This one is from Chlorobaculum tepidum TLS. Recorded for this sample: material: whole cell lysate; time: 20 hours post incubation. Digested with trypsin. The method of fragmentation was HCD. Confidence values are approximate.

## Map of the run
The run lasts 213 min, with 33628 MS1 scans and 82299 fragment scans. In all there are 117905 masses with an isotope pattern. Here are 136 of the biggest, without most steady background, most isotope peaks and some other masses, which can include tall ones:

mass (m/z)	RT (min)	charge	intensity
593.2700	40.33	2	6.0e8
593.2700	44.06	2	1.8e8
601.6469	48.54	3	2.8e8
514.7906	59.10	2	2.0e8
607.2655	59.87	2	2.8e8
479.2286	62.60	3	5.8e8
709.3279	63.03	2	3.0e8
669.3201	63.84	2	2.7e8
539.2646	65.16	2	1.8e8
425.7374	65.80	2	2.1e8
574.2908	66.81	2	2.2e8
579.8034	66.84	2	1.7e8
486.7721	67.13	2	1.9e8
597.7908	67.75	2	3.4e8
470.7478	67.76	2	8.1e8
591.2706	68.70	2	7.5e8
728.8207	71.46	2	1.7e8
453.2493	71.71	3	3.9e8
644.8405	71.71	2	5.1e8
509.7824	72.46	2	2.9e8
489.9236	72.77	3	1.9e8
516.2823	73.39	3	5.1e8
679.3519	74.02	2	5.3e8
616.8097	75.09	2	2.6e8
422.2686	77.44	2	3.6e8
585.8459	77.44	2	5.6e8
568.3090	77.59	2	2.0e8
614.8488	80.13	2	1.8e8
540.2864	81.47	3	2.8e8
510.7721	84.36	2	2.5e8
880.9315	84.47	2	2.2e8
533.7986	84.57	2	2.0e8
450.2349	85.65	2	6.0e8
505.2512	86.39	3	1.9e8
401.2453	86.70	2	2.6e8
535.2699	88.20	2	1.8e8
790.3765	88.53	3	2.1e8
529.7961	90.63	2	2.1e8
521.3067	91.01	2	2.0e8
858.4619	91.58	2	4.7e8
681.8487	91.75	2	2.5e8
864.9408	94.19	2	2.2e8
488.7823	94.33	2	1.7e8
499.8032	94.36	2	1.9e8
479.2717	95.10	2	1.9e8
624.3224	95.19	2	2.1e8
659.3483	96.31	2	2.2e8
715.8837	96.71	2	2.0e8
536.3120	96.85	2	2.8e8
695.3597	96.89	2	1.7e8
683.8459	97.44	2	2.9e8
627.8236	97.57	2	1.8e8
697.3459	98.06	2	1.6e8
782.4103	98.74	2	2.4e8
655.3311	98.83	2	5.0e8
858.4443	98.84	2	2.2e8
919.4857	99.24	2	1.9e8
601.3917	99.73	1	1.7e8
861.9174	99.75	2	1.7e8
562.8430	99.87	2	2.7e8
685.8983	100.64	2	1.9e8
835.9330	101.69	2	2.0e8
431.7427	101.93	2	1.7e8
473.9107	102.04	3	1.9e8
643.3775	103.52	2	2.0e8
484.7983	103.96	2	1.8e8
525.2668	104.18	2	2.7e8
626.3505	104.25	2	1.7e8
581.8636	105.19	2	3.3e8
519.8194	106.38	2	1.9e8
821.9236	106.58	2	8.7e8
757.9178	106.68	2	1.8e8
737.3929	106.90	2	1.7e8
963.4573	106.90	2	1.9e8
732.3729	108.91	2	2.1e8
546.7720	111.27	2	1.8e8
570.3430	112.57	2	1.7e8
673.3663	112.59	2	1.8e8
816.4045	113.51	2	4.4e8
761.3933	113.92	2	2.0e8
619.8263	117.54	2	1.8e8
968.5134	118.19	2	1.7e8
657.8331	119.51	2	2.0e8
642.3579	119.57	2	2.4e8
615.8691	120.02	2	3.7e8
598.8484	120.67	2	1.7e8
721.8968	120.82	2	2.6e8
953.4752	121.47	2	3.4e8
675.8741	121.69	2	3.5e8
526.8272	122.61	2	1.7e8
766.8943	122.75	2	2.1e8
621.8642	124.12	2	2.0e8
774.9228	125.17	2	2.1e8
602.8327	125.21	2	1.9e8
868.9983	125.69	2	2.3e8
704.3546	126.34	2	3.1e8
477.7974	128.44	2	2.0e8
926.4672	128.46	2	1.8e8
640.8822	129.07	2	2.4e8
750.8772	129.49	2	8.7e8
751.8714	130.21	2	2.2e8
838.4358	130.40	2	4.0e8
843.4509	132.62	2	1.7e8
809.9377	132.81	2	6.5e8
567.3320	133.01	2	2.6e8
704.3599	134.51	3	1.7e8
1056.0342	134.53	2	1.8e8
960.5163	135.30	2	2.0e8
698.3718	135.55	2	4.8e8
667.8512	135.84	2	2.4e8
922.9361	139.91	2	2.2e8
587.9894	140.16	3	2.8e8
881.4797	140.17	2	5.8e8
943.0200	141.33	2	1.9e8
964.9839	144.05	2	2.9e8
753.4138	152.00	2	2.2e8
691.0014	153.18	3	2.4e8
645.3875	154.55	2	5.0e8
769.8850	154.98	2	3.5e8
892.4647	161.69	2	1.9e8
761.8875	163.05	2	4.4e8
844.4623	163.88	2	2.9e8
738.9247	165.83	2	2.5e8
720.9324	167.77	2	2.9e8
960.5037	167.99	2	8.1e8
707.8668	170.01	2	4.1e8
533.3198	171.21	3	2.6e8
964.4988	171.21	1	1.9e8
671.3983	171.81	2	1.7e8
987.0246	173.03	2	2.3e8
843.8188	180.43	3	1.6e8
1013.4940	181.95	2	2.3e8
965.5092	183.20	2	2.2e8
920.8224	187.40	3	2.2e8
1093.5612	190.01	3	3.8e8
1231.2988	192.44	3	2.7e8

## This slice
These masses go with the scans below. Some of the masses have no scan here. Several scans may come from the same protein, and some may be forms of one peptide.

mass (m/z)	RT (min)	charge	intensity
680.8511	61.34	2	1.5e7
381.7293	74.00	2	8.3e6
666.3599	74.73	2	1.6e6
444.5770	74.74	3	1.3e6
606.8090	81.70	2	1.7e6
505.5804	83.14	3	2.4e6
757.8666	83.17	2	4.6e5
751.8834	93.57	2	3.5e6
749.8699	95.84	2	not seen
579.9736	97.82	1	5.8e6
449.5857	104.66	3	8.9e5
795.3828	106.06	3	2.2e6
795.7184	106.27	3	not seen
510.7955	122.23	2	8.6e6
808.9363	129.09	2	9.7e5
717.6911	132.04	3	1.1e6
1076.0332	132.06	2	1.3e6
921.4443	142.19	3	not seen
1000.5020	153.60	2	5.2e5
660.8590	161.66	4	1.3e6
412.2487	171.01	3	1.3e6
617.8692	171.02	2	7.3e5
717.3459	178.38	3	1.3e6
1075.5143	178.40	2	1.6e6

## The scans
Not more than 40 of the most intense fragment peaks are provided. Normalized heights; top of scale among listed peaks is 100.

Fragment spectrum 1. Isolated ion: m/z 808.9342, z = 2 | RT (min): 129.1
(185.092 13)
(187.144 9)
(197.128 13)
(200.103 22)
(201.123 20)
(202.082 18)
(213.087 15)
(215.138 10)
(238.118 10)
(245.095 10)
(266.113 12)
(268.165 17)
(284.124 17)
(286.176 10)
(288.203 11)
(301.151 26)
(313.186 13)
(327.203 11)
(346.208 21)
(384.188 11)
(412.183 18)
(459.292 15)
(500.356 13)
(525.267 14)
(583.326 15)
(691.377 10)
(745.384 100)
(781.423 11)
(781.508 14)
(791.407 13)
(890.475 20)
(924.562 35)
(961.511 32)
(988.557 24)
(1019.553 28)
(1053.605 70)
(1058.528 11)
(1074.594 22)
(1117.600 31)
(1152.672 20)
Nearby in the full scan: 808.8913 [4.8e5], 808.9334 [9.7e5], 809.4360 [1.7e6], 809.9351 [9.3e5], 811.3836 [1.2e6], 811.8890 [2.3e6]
Explained peaks:
346.208: y4+
459.292: y5+ +L
691.377: y7+ +TM
890.475: y9+ +AQ
961.511: y10+ +A
1074.594: y11+ +L
201.123: y2-NH3+
213.087: b2-H2O+
284.124: b3-H2O+
412.183: b4-H2O+
525.267: b5-H2O+
200.103: internal GAA
301.151: internal TAQ
313.186: internal AQL
Peptide: ETAQLLAAQTMLGAAK
Estimated confidence: probable

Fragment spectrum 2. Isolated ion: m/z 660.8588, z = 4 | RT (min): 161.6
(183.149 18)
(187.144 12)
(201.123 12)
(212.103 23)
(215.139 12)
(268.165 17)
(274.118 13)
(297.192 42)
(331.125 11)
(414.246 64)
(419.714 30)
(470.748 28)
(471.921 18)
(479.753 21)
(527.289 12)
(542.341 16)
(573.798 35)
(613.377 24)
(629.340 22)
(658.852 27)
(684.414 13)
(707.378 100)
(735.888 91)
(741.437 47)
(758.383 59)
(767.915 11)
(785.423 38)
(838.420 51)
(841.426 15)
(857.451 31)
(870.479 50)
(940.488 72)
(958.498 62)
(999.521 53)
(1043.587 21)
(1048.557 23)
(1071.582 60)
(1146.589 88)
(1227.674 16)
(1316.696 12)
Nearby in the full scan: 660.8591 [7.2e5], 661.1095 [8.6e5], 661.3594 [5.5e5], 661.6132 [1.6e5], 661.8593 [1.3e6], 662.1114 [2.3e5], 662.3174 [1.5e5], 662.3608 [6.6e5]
Explained peaks:
414.246: y4+
542.341: y5+ +K
613.377: y6+ +A
684.414: y7+ +A
741.437: y8+ +G
870.479: y9+ +E
999.521: y10+ +E
1146.589: y11+ +F
573.798: y11++
1316.696: y13+ +GI
658.852: y13++
707.378: y14++ +P
471.921: y14+++
735.888: y15++ +G
785.423: y16++ +V
629.340: b5+
758.383: b6+ +E
857.451: b7+ +V
958.498: b8+ +T
479.753: b8++
1071.582: b9+ +L
1227.674: b11+ +VG
940.488: b8-H2O+
470.748: b8-H2O++
527.289: b9-H2O++
1043.587: a9+
187.144: internal TL-CO
201.123: internal VT
212.103: internal GPG
215.139: internal TL
268.165: internal PGI
297.192: internal AKP
Peptide: LRFPDEVTLVGPGIFEEGAAKPAAR
Estimated confidence: secure

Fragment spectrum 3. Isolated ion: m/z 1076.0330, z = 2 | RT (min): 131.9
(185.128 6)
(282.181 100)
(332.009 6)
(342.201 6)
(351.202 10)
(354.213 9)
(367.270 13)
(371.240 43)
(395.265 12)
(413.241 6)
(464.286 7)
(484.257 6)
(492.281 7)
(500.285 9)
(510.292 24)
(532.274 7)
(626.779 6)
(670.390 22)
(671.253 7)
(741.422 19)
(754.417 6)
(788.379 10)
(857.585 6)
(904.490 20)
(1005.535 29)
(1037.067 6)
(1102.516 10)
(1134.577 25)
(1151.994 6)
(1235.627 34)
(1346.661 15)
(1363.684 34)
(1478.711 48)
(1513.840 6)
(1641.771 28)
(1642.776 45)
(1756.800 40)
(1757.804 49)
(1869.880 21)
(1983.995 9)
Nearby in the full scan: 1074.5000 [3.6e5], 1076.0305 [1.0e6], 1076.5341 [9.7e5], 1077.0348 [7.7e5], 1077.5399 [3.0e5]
Explained peaks:
371.240: y3+ +PVR
500.285: y4+ +E
670.390: y6+ +GI
741.422: y7+ +A
904.490: y8+ +Y
1005.535: y9+ +T
1134.577: y10+ +E
1235.627: y11+ +T
1363.684: y12+ +Q
1478.711: y13+ +D
1641.771: y14+ +Y
1756.800: y15+ +D
1869.880: y16+ +L
282.181: b3+ +PAL
395.265: b4+ +L
510.292: b5+ +D
788.379: b7+ +YD
354.213: y3-NH3+
1346.661: y12-NH3+
492.281: b5-H2O+
367.270: a4+
185.128: internal AL
342.201: internal LLD
413.241: internal ALLD
1642.776: y14+ M+1
1757.804: y15+ M+1
Peptide: PALLDYDQTETYAGIEPVR
Estimated confidence: secure

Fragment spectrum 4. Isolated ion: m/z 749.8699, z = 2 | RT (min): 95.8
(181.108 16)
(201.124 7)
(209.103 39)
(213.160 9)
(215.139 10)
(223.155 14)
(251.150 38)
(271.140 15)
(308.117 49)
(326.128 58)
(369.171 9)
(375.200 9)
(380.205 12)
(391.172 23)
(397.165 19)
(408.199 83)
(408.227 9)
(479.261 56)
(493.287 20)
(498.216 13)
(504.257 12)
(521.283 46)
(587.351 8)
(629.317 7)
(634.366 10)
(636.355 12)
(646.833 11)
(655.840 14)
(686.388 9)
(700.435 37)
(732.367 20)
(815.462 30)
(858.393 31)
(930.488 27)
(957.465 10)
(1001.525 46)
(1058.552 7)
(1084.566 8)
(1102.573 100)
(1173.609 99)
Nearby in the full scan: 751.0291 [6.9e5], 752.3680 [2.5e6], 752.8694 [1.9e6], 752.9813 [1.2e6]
Explained peaks:
375.200: y3+ +AER
587.351: y5+ +LV
700.435: y6+ +L
815.462: y7+ +D
930.488: y8+ +D
1001.525: y9+ +A
1102.573: y10+ +T
1173.609: y11+ +A
655.840: y12++ +H
326.128: b3+ +GMH
397.165: b4+ +A
498.216: b5+ +T
1084.566: y10-H2O+
646.833: y12-H2O++
308.117: b3-H2O+
369.171: a4+
181.108: internal HA-CO
209.103: internal HA
213.160: internal LV
Peptide: GMHATADDLLVAER
Estimated confidence: secure

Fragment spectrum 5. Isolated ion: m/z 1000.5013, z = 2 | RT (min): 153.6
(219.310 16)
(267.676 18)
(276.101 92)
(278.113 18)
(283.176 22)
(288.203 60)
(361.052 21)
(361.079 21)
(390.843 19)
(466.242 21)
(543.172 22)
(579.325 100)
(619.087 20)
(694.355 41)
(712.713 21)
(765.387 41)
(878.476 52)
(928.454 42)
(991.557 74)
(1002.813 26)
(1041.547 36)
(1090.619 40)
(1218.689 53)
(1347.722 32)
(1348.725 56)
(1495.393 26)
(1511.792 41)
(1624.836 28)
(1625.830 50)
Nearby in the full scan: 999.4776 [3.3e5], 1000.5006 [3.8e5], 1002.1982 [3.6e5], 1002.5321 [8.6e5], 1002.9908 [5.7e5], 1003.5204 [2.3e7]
Explained peaks: no assignments
Peptide: unidentified
Several fragments fit a peptide of similar m/z: AGM[Oxidation]VNYEQVILADIQYR, charge 2, m/z 1000.00; its peaks: b3+ 276.101, y3+ 466.242, y4+ 579.325, y5+ 694.355, y6+ 765.387, y7+ 878.476, y8+ 991.557, y9+ 1090.619, y10+ 1218.689, y11+ 1347.722, y13+ 1624.836

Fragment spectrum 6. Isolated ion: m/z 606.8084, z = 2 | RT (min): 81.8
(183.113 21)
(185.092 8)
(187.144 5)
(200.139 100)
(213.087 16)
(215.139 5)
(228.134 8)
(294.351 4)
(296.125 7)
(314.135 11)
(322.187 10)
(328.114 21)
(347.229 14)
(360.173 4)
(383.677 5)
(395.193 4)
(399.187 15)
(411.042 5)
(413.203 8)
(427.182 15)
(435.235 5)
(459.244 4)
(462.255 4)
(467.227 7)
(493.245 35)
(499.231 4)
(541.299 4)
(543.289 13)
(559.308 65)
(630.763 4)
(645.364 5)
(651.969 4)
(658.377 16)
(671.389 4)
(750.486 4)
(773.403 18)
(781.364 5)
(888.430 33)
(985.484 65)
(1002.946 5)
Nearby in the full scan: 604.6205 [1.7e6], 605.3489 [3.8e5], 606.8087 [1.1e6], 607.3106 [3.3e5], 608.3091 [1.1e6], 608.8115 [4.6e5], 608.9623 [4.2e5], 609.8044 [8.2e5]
Explained peaks:
347.229: y3+ +TVK
462.255: y4+ +D
559.308: y5+ +P
658.377: y6+ +V
773.403: y7+ +D
888.430: y8+ +D
985.484: y9+ +P
493.245: y9++
228.134: b2+ +NL
541.299: y5-H2O+
200.139: a2+
185.092: internal PD-CO
213.087: internal PD
296.125: internal PDT-H2O
314.135: internal PDT
328.114: internal PDD
413.203: internal VPDT
427.182: internal PDDV
Peptide: NLPDDVPDTVK
Estimated confidence: secure

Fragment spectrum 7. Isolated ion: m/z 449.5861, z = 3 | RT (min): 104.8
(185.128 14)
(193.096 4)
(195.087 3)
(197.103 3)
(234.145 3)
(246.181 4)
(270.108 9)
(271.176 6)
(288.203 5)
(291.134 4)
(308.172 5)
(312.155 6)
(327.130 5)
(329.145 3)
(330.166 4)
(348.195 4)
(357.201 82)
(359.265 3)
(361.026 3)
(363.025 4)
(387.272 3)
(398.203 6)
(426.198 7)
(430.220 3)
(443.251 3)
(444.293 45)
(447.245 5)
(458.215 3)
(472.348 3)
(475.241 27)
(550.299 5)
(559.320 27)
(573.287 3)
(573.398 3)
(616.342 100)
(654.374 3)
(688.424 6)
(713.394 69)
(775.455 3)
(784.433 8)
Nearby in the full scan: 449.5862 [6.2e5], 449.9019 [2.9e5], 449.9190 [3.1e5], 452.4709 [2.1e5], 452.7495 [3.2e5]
Explained peaks:
246.181: y2+ +VK
359.265: y3+ +L
472.348: y4+ +L
573.398: y5+ +T
688.424: y6+ +D
775.455: y7+ +S
475.241: b4+
330.166: b6++ +PS
197.103: b2-NH3+
458.215: b4-NH3+
447.245: a4+
Peptide: GRFNPSDTLLVK
Estimated confidence: probable

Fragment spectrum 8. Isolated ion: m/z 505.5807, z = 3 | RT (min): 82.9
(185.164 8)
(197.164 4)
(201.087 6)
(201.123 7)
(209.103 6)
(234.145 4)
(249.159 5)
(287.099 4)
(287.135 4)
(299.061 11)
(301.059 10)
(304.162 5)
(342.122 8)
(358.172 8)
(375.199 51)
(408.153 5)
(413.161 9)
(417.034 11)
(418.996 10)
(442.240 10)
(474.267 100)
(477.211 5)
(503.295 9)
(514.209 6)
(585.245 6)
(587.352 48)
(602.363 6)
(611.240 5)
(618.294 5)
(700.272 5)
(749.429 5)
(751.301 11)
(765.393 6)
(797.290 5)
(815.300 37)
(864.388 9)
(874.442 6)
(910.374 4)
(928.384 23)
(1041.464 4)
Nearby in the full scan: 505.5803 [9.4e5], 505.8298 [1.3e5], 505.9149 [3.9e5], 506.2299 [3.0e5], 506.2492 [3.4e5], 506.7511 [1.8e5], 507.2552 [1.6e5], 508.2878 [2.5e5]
Compared with scan 4, the neutral mass is about 16.00 Da heavier. Shared peaks include scan 4's y3+ and y5+. Shifted by that mass: that scan's b3+ to 342.122, b4+ to 413.161, b5+ to 514.209.
Explained peaks:
304.162: y2+ +ER
375.199: y3+ +A
474.267: y4+ +V
587.352: y5+ +L
342.122: b3+ +GM[Oxidation]H
413.161: b4+ +A
514.209: b5+ +T
585.245: b6+ +A
700.272: b7+ +D
815.300: b8+ +D
408.153: b8++
928.384: b9+ +L
1041.464: b10+ +L
287.135: y2-NH3+
358.172: y3-NH3+
751.301: b8-CH4SO+
797.290: b8-H2O+
864.388: b9-CH4SO+
910.374: b9-H2O+
201.087: internal AE
209.103: internal HA
Peptide: GM[Oxidation]HATADDLLVAER
Estimated confidence: secure

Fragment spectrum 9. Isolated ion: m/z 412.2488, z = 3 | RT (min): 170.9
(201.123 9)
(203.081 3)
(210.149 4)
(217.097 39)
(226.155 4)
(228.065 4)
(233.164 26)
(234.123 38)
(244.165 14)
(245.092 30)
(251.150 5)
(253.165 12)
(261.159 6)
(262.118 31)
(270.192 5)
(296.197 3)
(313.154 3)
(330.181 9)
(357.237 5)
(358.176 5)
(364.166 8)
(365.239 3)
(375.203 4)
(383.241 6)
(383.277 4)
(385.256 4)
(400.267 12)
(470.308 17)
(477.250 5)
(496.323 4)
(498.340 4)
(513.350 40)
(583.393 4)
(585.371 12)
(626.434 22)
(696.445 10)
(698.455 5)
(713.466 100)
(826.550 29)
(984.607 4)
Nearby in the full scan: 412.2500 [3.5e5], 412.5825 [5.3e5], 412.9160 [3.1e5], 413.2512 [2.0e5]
Explained peaks:
244.165: y2+ +PK
400.267: y3+ +R
513.350: y4+ +L
626.434: y5+ +L
713.466: y6+ +S
357.237: y6++
826.550: y7+ +L
262.118: b2+ +FN
226.155: y2-H2O+
383.241: y3-NH3+
496.323: y4-NH3+
696.445: y6-NH3+
245.092: b2-NH3+
234.123: a2+
201.123: internal LS
233.164: internal FL-CO
261.159: internal FL
270.192: internal LR
375.203: internal NFL
383.277: internal LLR
470.308: internal SLLR
Peptide: FNFLSLLRPK
Estimated confidence: secure

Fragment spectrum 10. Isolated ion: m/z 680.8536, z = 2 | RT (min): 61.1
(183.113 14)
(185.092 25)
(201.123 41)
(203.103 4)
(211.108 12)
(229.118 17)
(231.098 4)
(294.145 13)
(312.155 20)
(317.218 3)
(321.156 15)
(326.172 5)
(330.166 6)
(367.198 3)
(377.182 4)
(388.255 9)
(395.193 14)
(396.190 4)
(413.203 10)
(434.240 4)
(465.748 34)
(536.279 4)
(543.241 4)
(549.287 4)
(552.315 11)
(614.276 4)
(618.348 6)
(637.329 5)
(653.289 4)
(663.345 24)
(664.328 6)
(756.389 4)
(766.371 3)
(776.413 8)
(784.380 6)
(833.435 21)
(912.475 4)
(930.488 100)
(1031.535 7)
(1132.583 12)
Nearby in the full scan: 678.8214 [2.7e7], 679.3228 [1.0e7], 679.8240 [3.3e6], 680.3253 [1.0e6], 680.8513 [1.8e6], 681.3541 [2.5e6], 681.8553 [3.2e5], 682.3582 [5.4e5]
Explained peaks:
317.218: y3+ +GLK
388.255: y4+ +A
618.348: y6+ +TE
776.413: y8+ +GT
833.435: y9+ +G
930.488: y10+ +P
465.748: y10++
1031.535: y11+ +T
1132.583: y12+ +T
229.118: b2+ +EV
330.166: b3+ +T
912.475: y10-H2O+
211.108: b2-H2O+
312.155: b3-H2O+
413.203: b4-H2O+
201.123: a2+
185.092: internal TT-H2O
203.103: internal TT
231.098: internal TE
543.241: internal PGGTTE
Peptide: EVTTPGGTTEAGLK
Estimated confidence: secure

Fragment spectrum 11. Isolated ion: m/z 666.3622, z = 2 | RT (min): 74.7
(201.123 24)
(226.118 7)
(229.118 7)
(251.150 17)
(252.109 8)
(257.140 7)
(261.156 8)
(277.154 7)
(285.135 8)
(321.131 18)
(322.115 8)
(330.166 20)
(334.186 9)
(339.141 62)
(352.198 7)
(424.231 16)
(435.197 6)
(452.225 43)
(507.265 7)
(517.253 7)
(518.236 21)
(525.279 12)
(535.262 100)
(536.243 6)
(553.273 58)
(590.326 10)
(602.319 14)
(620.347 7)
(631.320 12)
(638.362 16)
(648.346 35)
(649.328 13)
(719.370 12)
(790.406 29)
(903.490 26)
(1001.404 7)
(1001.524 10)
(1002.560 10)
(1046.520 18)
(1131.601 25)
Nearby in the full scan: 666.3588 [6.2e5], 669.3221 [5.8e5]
Explained peaks:
590.326: y5+
719.370: y6+ +E
790.406: y7+ +A
903.490: y8+ +L
1002.560: y9+ +V
1131.601: y10+ +E
201.123: b2+ +TV
330.166: b3+ +E
Peptide: TVEVLAEAESKR
Estimated confidence: secure

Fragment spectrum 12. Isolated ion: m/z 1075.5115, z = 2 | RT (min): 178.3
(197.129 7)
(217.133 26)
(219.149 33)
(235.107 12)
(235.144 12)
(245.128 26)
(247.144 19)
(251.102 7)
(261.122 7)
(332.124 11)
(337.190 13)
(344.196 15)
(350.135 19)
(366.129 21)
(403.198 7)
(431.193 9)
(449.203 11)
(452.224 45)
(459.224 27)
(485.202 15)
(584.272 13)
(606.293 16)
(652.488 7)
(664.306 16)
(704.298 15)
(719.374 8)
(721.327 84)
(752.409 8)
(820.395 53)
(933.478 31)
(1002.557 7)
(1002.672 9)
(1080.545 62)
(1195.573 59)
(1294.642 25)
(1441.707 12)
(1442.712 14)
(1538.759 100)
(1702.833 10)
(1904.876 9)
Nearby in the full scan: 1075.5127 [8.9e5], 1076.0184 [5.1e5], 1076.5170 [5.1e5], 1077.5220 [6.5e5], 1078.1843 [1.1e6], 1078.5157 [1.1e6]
Explained peaks:
452.224: y3+ +NYR
664.306: y5+ +PD
721.327: y6+ +G
820.395: y7+ +V
933.478: y8+ +I
1080.545: y9+ +F
1195.573: y10+ +D
1294.642: y11+ +V
1441.707: y12+ +F
1538.759: y13+ +P
247.144: b2+ +VF
449.203: b4+ +SD
704.298: y6-NH3+
431.193: b4-H2O+
219.149: a2+
217.133: internal PF-CO
235.107: internal FS
245.128: internal PF
261.122: internal YP
332.124: internal FSD-H2O
344.196: internal PFV
350.135: internal FSD
366.129: internal SDY
459.224: internal PFVD
606.293: internal PFVDF
719.374: internal PFVDFI
1442.712: y12+ M+1
Peptide: VFSDYPFVDFIVGPDNYR
Estimated confidence: secure

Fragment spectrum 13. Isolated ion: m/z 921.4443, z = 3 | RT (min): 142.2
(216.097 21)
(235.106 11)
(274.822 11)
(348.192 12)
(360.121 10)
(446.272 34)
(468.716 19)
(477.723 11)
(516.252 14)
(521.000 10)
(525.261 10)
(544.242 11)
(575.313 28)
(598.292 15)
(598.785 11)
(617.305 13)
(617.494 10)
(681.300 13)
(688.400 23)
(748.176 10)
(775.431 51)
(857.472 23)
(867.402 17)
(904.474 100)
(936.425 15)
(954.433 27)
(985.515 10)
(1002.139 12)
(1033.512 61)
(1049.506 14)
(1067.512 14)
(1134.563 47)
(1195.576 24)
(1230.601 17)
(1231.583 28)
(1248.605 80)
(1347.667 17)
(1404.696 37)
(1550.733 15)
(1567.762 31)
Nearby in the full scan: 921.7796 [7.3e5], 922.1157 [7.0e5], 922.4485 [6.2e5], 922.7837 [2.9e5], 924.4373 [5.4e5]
Explained peaks:
446.272: y4+
575.313: y5+ +E
688.400: y6+ +I
775.431: y7+ +S
904.474: y8+ +E
1033.512: y9+ +E
1134.563: y10+ +T
1248.605: y11+ +N
1347.667: y12+ +V
1404.696: y13+ +G
1567.762: y14+ +Y
360.121: b3+ +M[Oxidation]PD
544.242: b5+ +AL
681.300: b6+ +H
867.402: b8+ +SV
954.433: b9+ +S
477.723: b9++
1067.512: b10+ +L
1195.576: b11+ +Q
598.292: b11++
1230.601: y11-H2O+
1231.583: y11-NH3+
1550.733: y14-NH3+
617.305: b6-CH4SO+
936.425: b9-H2O+
468.716: b9-H2O++
1049.506: b10-H2O+
525.261: b10-H2O++
516.252: a5+
216.097: internal NT
Peptide: M[Oxidation]PDALHSVSLQYGVNTEESIESLAR
Estimated confidence: secure

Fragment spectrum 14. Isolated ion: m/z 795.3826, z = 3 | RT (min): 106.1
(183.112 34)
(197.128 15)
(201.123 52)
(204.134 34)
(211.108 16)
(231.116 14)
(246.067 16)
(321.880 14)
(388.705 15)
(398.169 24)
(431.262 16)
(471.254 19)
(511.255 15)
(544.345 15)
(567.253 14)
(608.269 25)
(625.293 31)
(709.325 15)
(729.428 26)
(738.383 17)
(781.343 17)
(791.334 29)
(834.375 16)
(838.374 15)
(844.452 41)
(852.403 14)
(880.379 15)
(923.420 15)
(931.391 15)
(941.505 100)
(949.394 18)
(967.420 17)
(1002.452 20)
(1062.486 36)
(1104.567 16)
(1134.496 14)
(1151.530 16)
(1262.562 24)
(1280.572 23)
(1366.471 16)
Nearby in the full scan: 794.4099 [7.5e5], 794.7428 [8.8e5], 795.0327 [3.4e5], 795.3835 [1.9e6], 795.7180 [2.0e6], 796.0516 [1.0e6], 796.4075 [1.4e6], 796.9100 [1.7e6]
Explained peaks:
204.134: y2+ +GK
431.262: y4+ +NI
544.345: y5+ +L
729.428: y7+ +GQ
844.452: y8+ +D
941.505: y9+ +P
471.254: y9++
1104.567: y10+ +Y
880.379: b9+
967.420: b10+ +S
1151.530: b12+ +IA
1280.572: b13+ +E
211.108: b2-H2O+
791.334: b8-H2O+
949.394: b10-H2O+
1062.486: b11-H2O+
1262.562: b13-H2O+
201.123: a2+
398.169: internal PDGQ
625.293: internal PDGQLN
Peptide: EVDVDGGHASIAEYPDGQLNIGK
Estimated confidence: probable

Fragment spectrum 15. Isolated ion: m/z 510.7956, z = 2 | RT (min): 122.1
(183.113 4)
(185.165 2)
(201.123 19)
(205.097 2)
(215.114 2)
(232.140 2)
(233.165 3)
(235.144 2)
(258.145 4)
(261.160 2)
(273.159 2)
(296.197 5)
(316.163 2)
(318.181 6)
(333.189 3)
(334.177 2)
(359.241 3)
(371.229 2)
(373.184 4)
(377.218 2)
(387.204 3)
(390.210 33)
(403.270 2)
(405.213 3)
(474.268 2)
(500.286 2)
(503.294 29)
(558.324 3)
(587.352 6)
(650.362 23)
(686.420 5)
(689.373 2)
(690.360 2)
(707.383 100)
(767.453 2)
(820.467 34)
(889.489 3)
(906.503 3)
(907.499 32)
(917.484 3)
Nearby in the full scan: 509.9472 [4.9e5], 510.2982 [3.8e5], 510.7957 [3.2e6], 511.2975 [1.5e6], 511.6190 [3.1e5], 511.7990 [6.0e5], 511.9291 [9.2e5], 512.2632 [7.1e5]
Explained peaks:
232.140: y2+ +GR
333.189: y3+ +T
390.210: y4+ +G
503.294: y5+ +I
650.362: y6+ +F
707.383: y7+ +G
820.467: y8+ +I
907.499: y9+ +S
201.123: b2+ +LS
371.229: b4+ +IG
215.114: y2-NH3+
316.163: y3-NH3+
373.184: y4-NH3+
689.373: y7-H2O+
690.360: y7-NH3+
889.489: y9-H2O+
183.113: b2-H2O+
296.197: b3-H2O+
500.286: b5-H2O+
205.097: internal GF
233.165: internal FI-CO
258.145: internal SIG
261.160: internal FI
318.181: internal IGF
405.213: internal SIGF
Peptide: LSIGFIGTGR
Estimated confidence: secure

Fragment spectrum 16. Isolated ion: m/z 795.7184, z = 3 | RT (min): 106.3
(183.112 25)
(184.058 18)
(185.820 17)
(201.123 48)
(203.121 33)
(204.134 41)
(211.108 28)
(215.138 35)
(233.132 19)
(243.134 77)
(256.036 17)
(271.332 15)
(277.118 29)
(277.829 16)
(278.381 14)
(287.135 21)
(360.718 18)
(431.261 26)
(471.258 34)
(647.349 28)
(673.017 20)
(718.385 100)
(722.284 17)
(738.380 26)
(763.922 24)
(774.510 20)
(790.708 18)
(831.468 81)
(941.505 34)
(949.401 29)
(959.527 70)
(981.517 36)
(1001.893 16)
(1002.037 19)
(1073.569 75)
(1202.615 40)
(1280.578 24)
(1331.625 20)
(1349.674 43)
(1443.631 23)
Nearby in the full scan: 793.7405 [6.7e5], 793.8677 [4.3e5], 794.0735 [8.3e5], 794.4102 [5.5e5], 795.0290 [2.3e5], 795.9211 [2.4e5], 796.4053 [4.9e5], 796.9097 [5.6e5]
Explained peaks:
204.134: y2+ +GK
431.261: y4+ +NI
941.505: y9+
471.258: y9++
1280.578: b13+
1443.631: b14+ +Y
211.108: b2-H2O+
949.401: b10-H2O+
201.123: a2+
Peptide: EVDVDGGHASIAEYPDGQLNIGK via the M+1 peak
Estimated confidence: uncertain

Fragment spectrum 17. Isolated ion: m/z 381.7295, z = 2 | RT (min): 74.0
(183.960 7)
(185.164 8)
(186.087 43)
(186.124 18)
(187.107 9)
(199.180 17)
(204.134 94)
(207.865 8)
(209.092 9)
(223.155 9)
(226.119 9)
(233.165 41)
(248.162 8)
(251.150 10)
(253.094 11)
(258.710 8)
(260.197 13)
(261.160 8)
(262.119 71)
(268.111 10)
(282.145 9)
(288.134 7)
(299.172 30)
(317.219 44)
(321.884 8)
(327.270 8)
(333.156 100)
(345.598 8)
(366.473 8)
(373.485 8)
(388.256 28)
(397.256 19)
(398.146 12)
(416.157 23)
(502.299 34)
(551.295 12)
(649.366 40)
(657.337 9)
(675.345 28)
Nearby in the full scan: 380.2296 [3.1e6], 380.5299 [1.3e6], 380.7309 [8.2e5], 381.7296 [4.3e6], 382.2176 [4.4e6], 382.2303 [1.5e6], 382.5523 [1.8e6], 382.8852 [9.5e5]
Explained peaks:
204.134: y2+ +GK
317.219: y3+ +I
388.256: y4+ +A
502.299: y5+ +N
649.366: y6+ +F
261.160: b2+ +IF
186.124: y2-H2O+
187.107: y2-NH3+
233.165: a2+
299.172: internal NAI
333.156: internal FNA
Peptide: IFNAIGK
Estimated confidence: secure

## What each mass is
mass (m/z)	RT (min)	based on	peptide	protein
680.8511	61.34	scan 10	EVTTPGGTTEAGLK	proC
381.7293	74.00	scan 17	IFNAIGK	proC
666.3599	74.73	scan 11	TVEVLAEAESKR	miaB
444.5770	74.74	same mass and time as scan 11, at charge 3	TVEVLAEAESKR	miaB
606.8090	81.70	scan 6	NLPDDVPDTVK	miaB
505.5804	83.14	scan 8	GM[Oxidation]HATADDLLVAER	proC
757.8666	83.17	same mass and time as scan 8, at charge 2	GM[Oxidation]HATADDLLVAER	proC
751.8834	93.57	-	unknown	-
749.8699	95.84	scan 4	GMHATADDLLVAER	proC
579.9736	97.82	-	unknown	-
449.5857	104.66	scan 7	GRFNPSDTLLVK	miaB
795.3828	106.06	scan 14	EVDVDGGHASIAEYPDGQLNIGK	Translocation and assembly module TamB C-terminal domain-containing protein (Q8KFW2)
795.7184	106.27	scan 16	EVDVDGGHASIAEYPDGQLNIGK via the M+1 peak (uncertain)	Translocation and assembly module TamB C-terminal domain-containing protein (Q8KFW2), if the peptide is right
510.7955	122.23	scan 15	LSIGFIGTGR	proC
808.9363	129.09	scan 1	ETAQLLAAQTMLGAAK	proC
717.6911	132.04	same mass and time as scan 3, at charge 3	PALLDYDQTETYAGIEPVR	miaB
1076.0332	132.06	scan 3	PALLDYDQTETYAGIEPVR	miaB
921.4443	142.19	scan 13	M[Oxidation]PDALHSVSLQYGVNTEESIESLAR	proC
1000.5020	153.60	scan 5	unknown	-
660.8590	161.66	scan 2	LRFPDEVTLVGPGIFEEGAAKPAAR	Translocation and assembly module TamB C-terminal domain-containing protein (Q8KFW2)
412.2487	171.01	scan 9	FNFLSLLRPK	Translocation and assembly module TamB C-terminal domain-containing protein (Q8KFW2)
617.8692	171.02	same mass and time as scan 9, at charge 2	FNFLSLLRPK	Translocation and assembly module TamB C-terminal domain-containing protein (Q8KFW2)
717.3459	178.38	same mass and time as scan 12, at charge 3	VFSDYPFVDFIVGPDNYR	miaB
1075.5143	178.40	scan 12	VFSDYPFVDFIVGPDNYR	miaB

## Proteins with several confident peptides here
- Scans 1, 4, 8, 10, 13, 15 and 17: 6 peptides of Pyrroline-5-carboxylate reductase (proC, Q8KG91). These scans cover residues 4-13, 36-60, 134-154, 196-211 and 226-239 of its 266 residues.
- Scans 2, 9 and 14: 3 peptides of Translocation and assembly module TamB C-terminal domain-containing protein (CT0208, Q8KFW2). These scans cover residues 62-86, 94-103 and 111-133 of its 1505 residues. Scan 16 may belong here too.
- Scans 3, 6, 7, 11 and 12: 5 peptides of tRNA-2-methylthio-N(6)-dimethylallyladenosine synthase (miaB, Q8KB05). These scans cover residues 98-115, 131-149, 352-362, 388-399 and 419-430 of its 444 residues.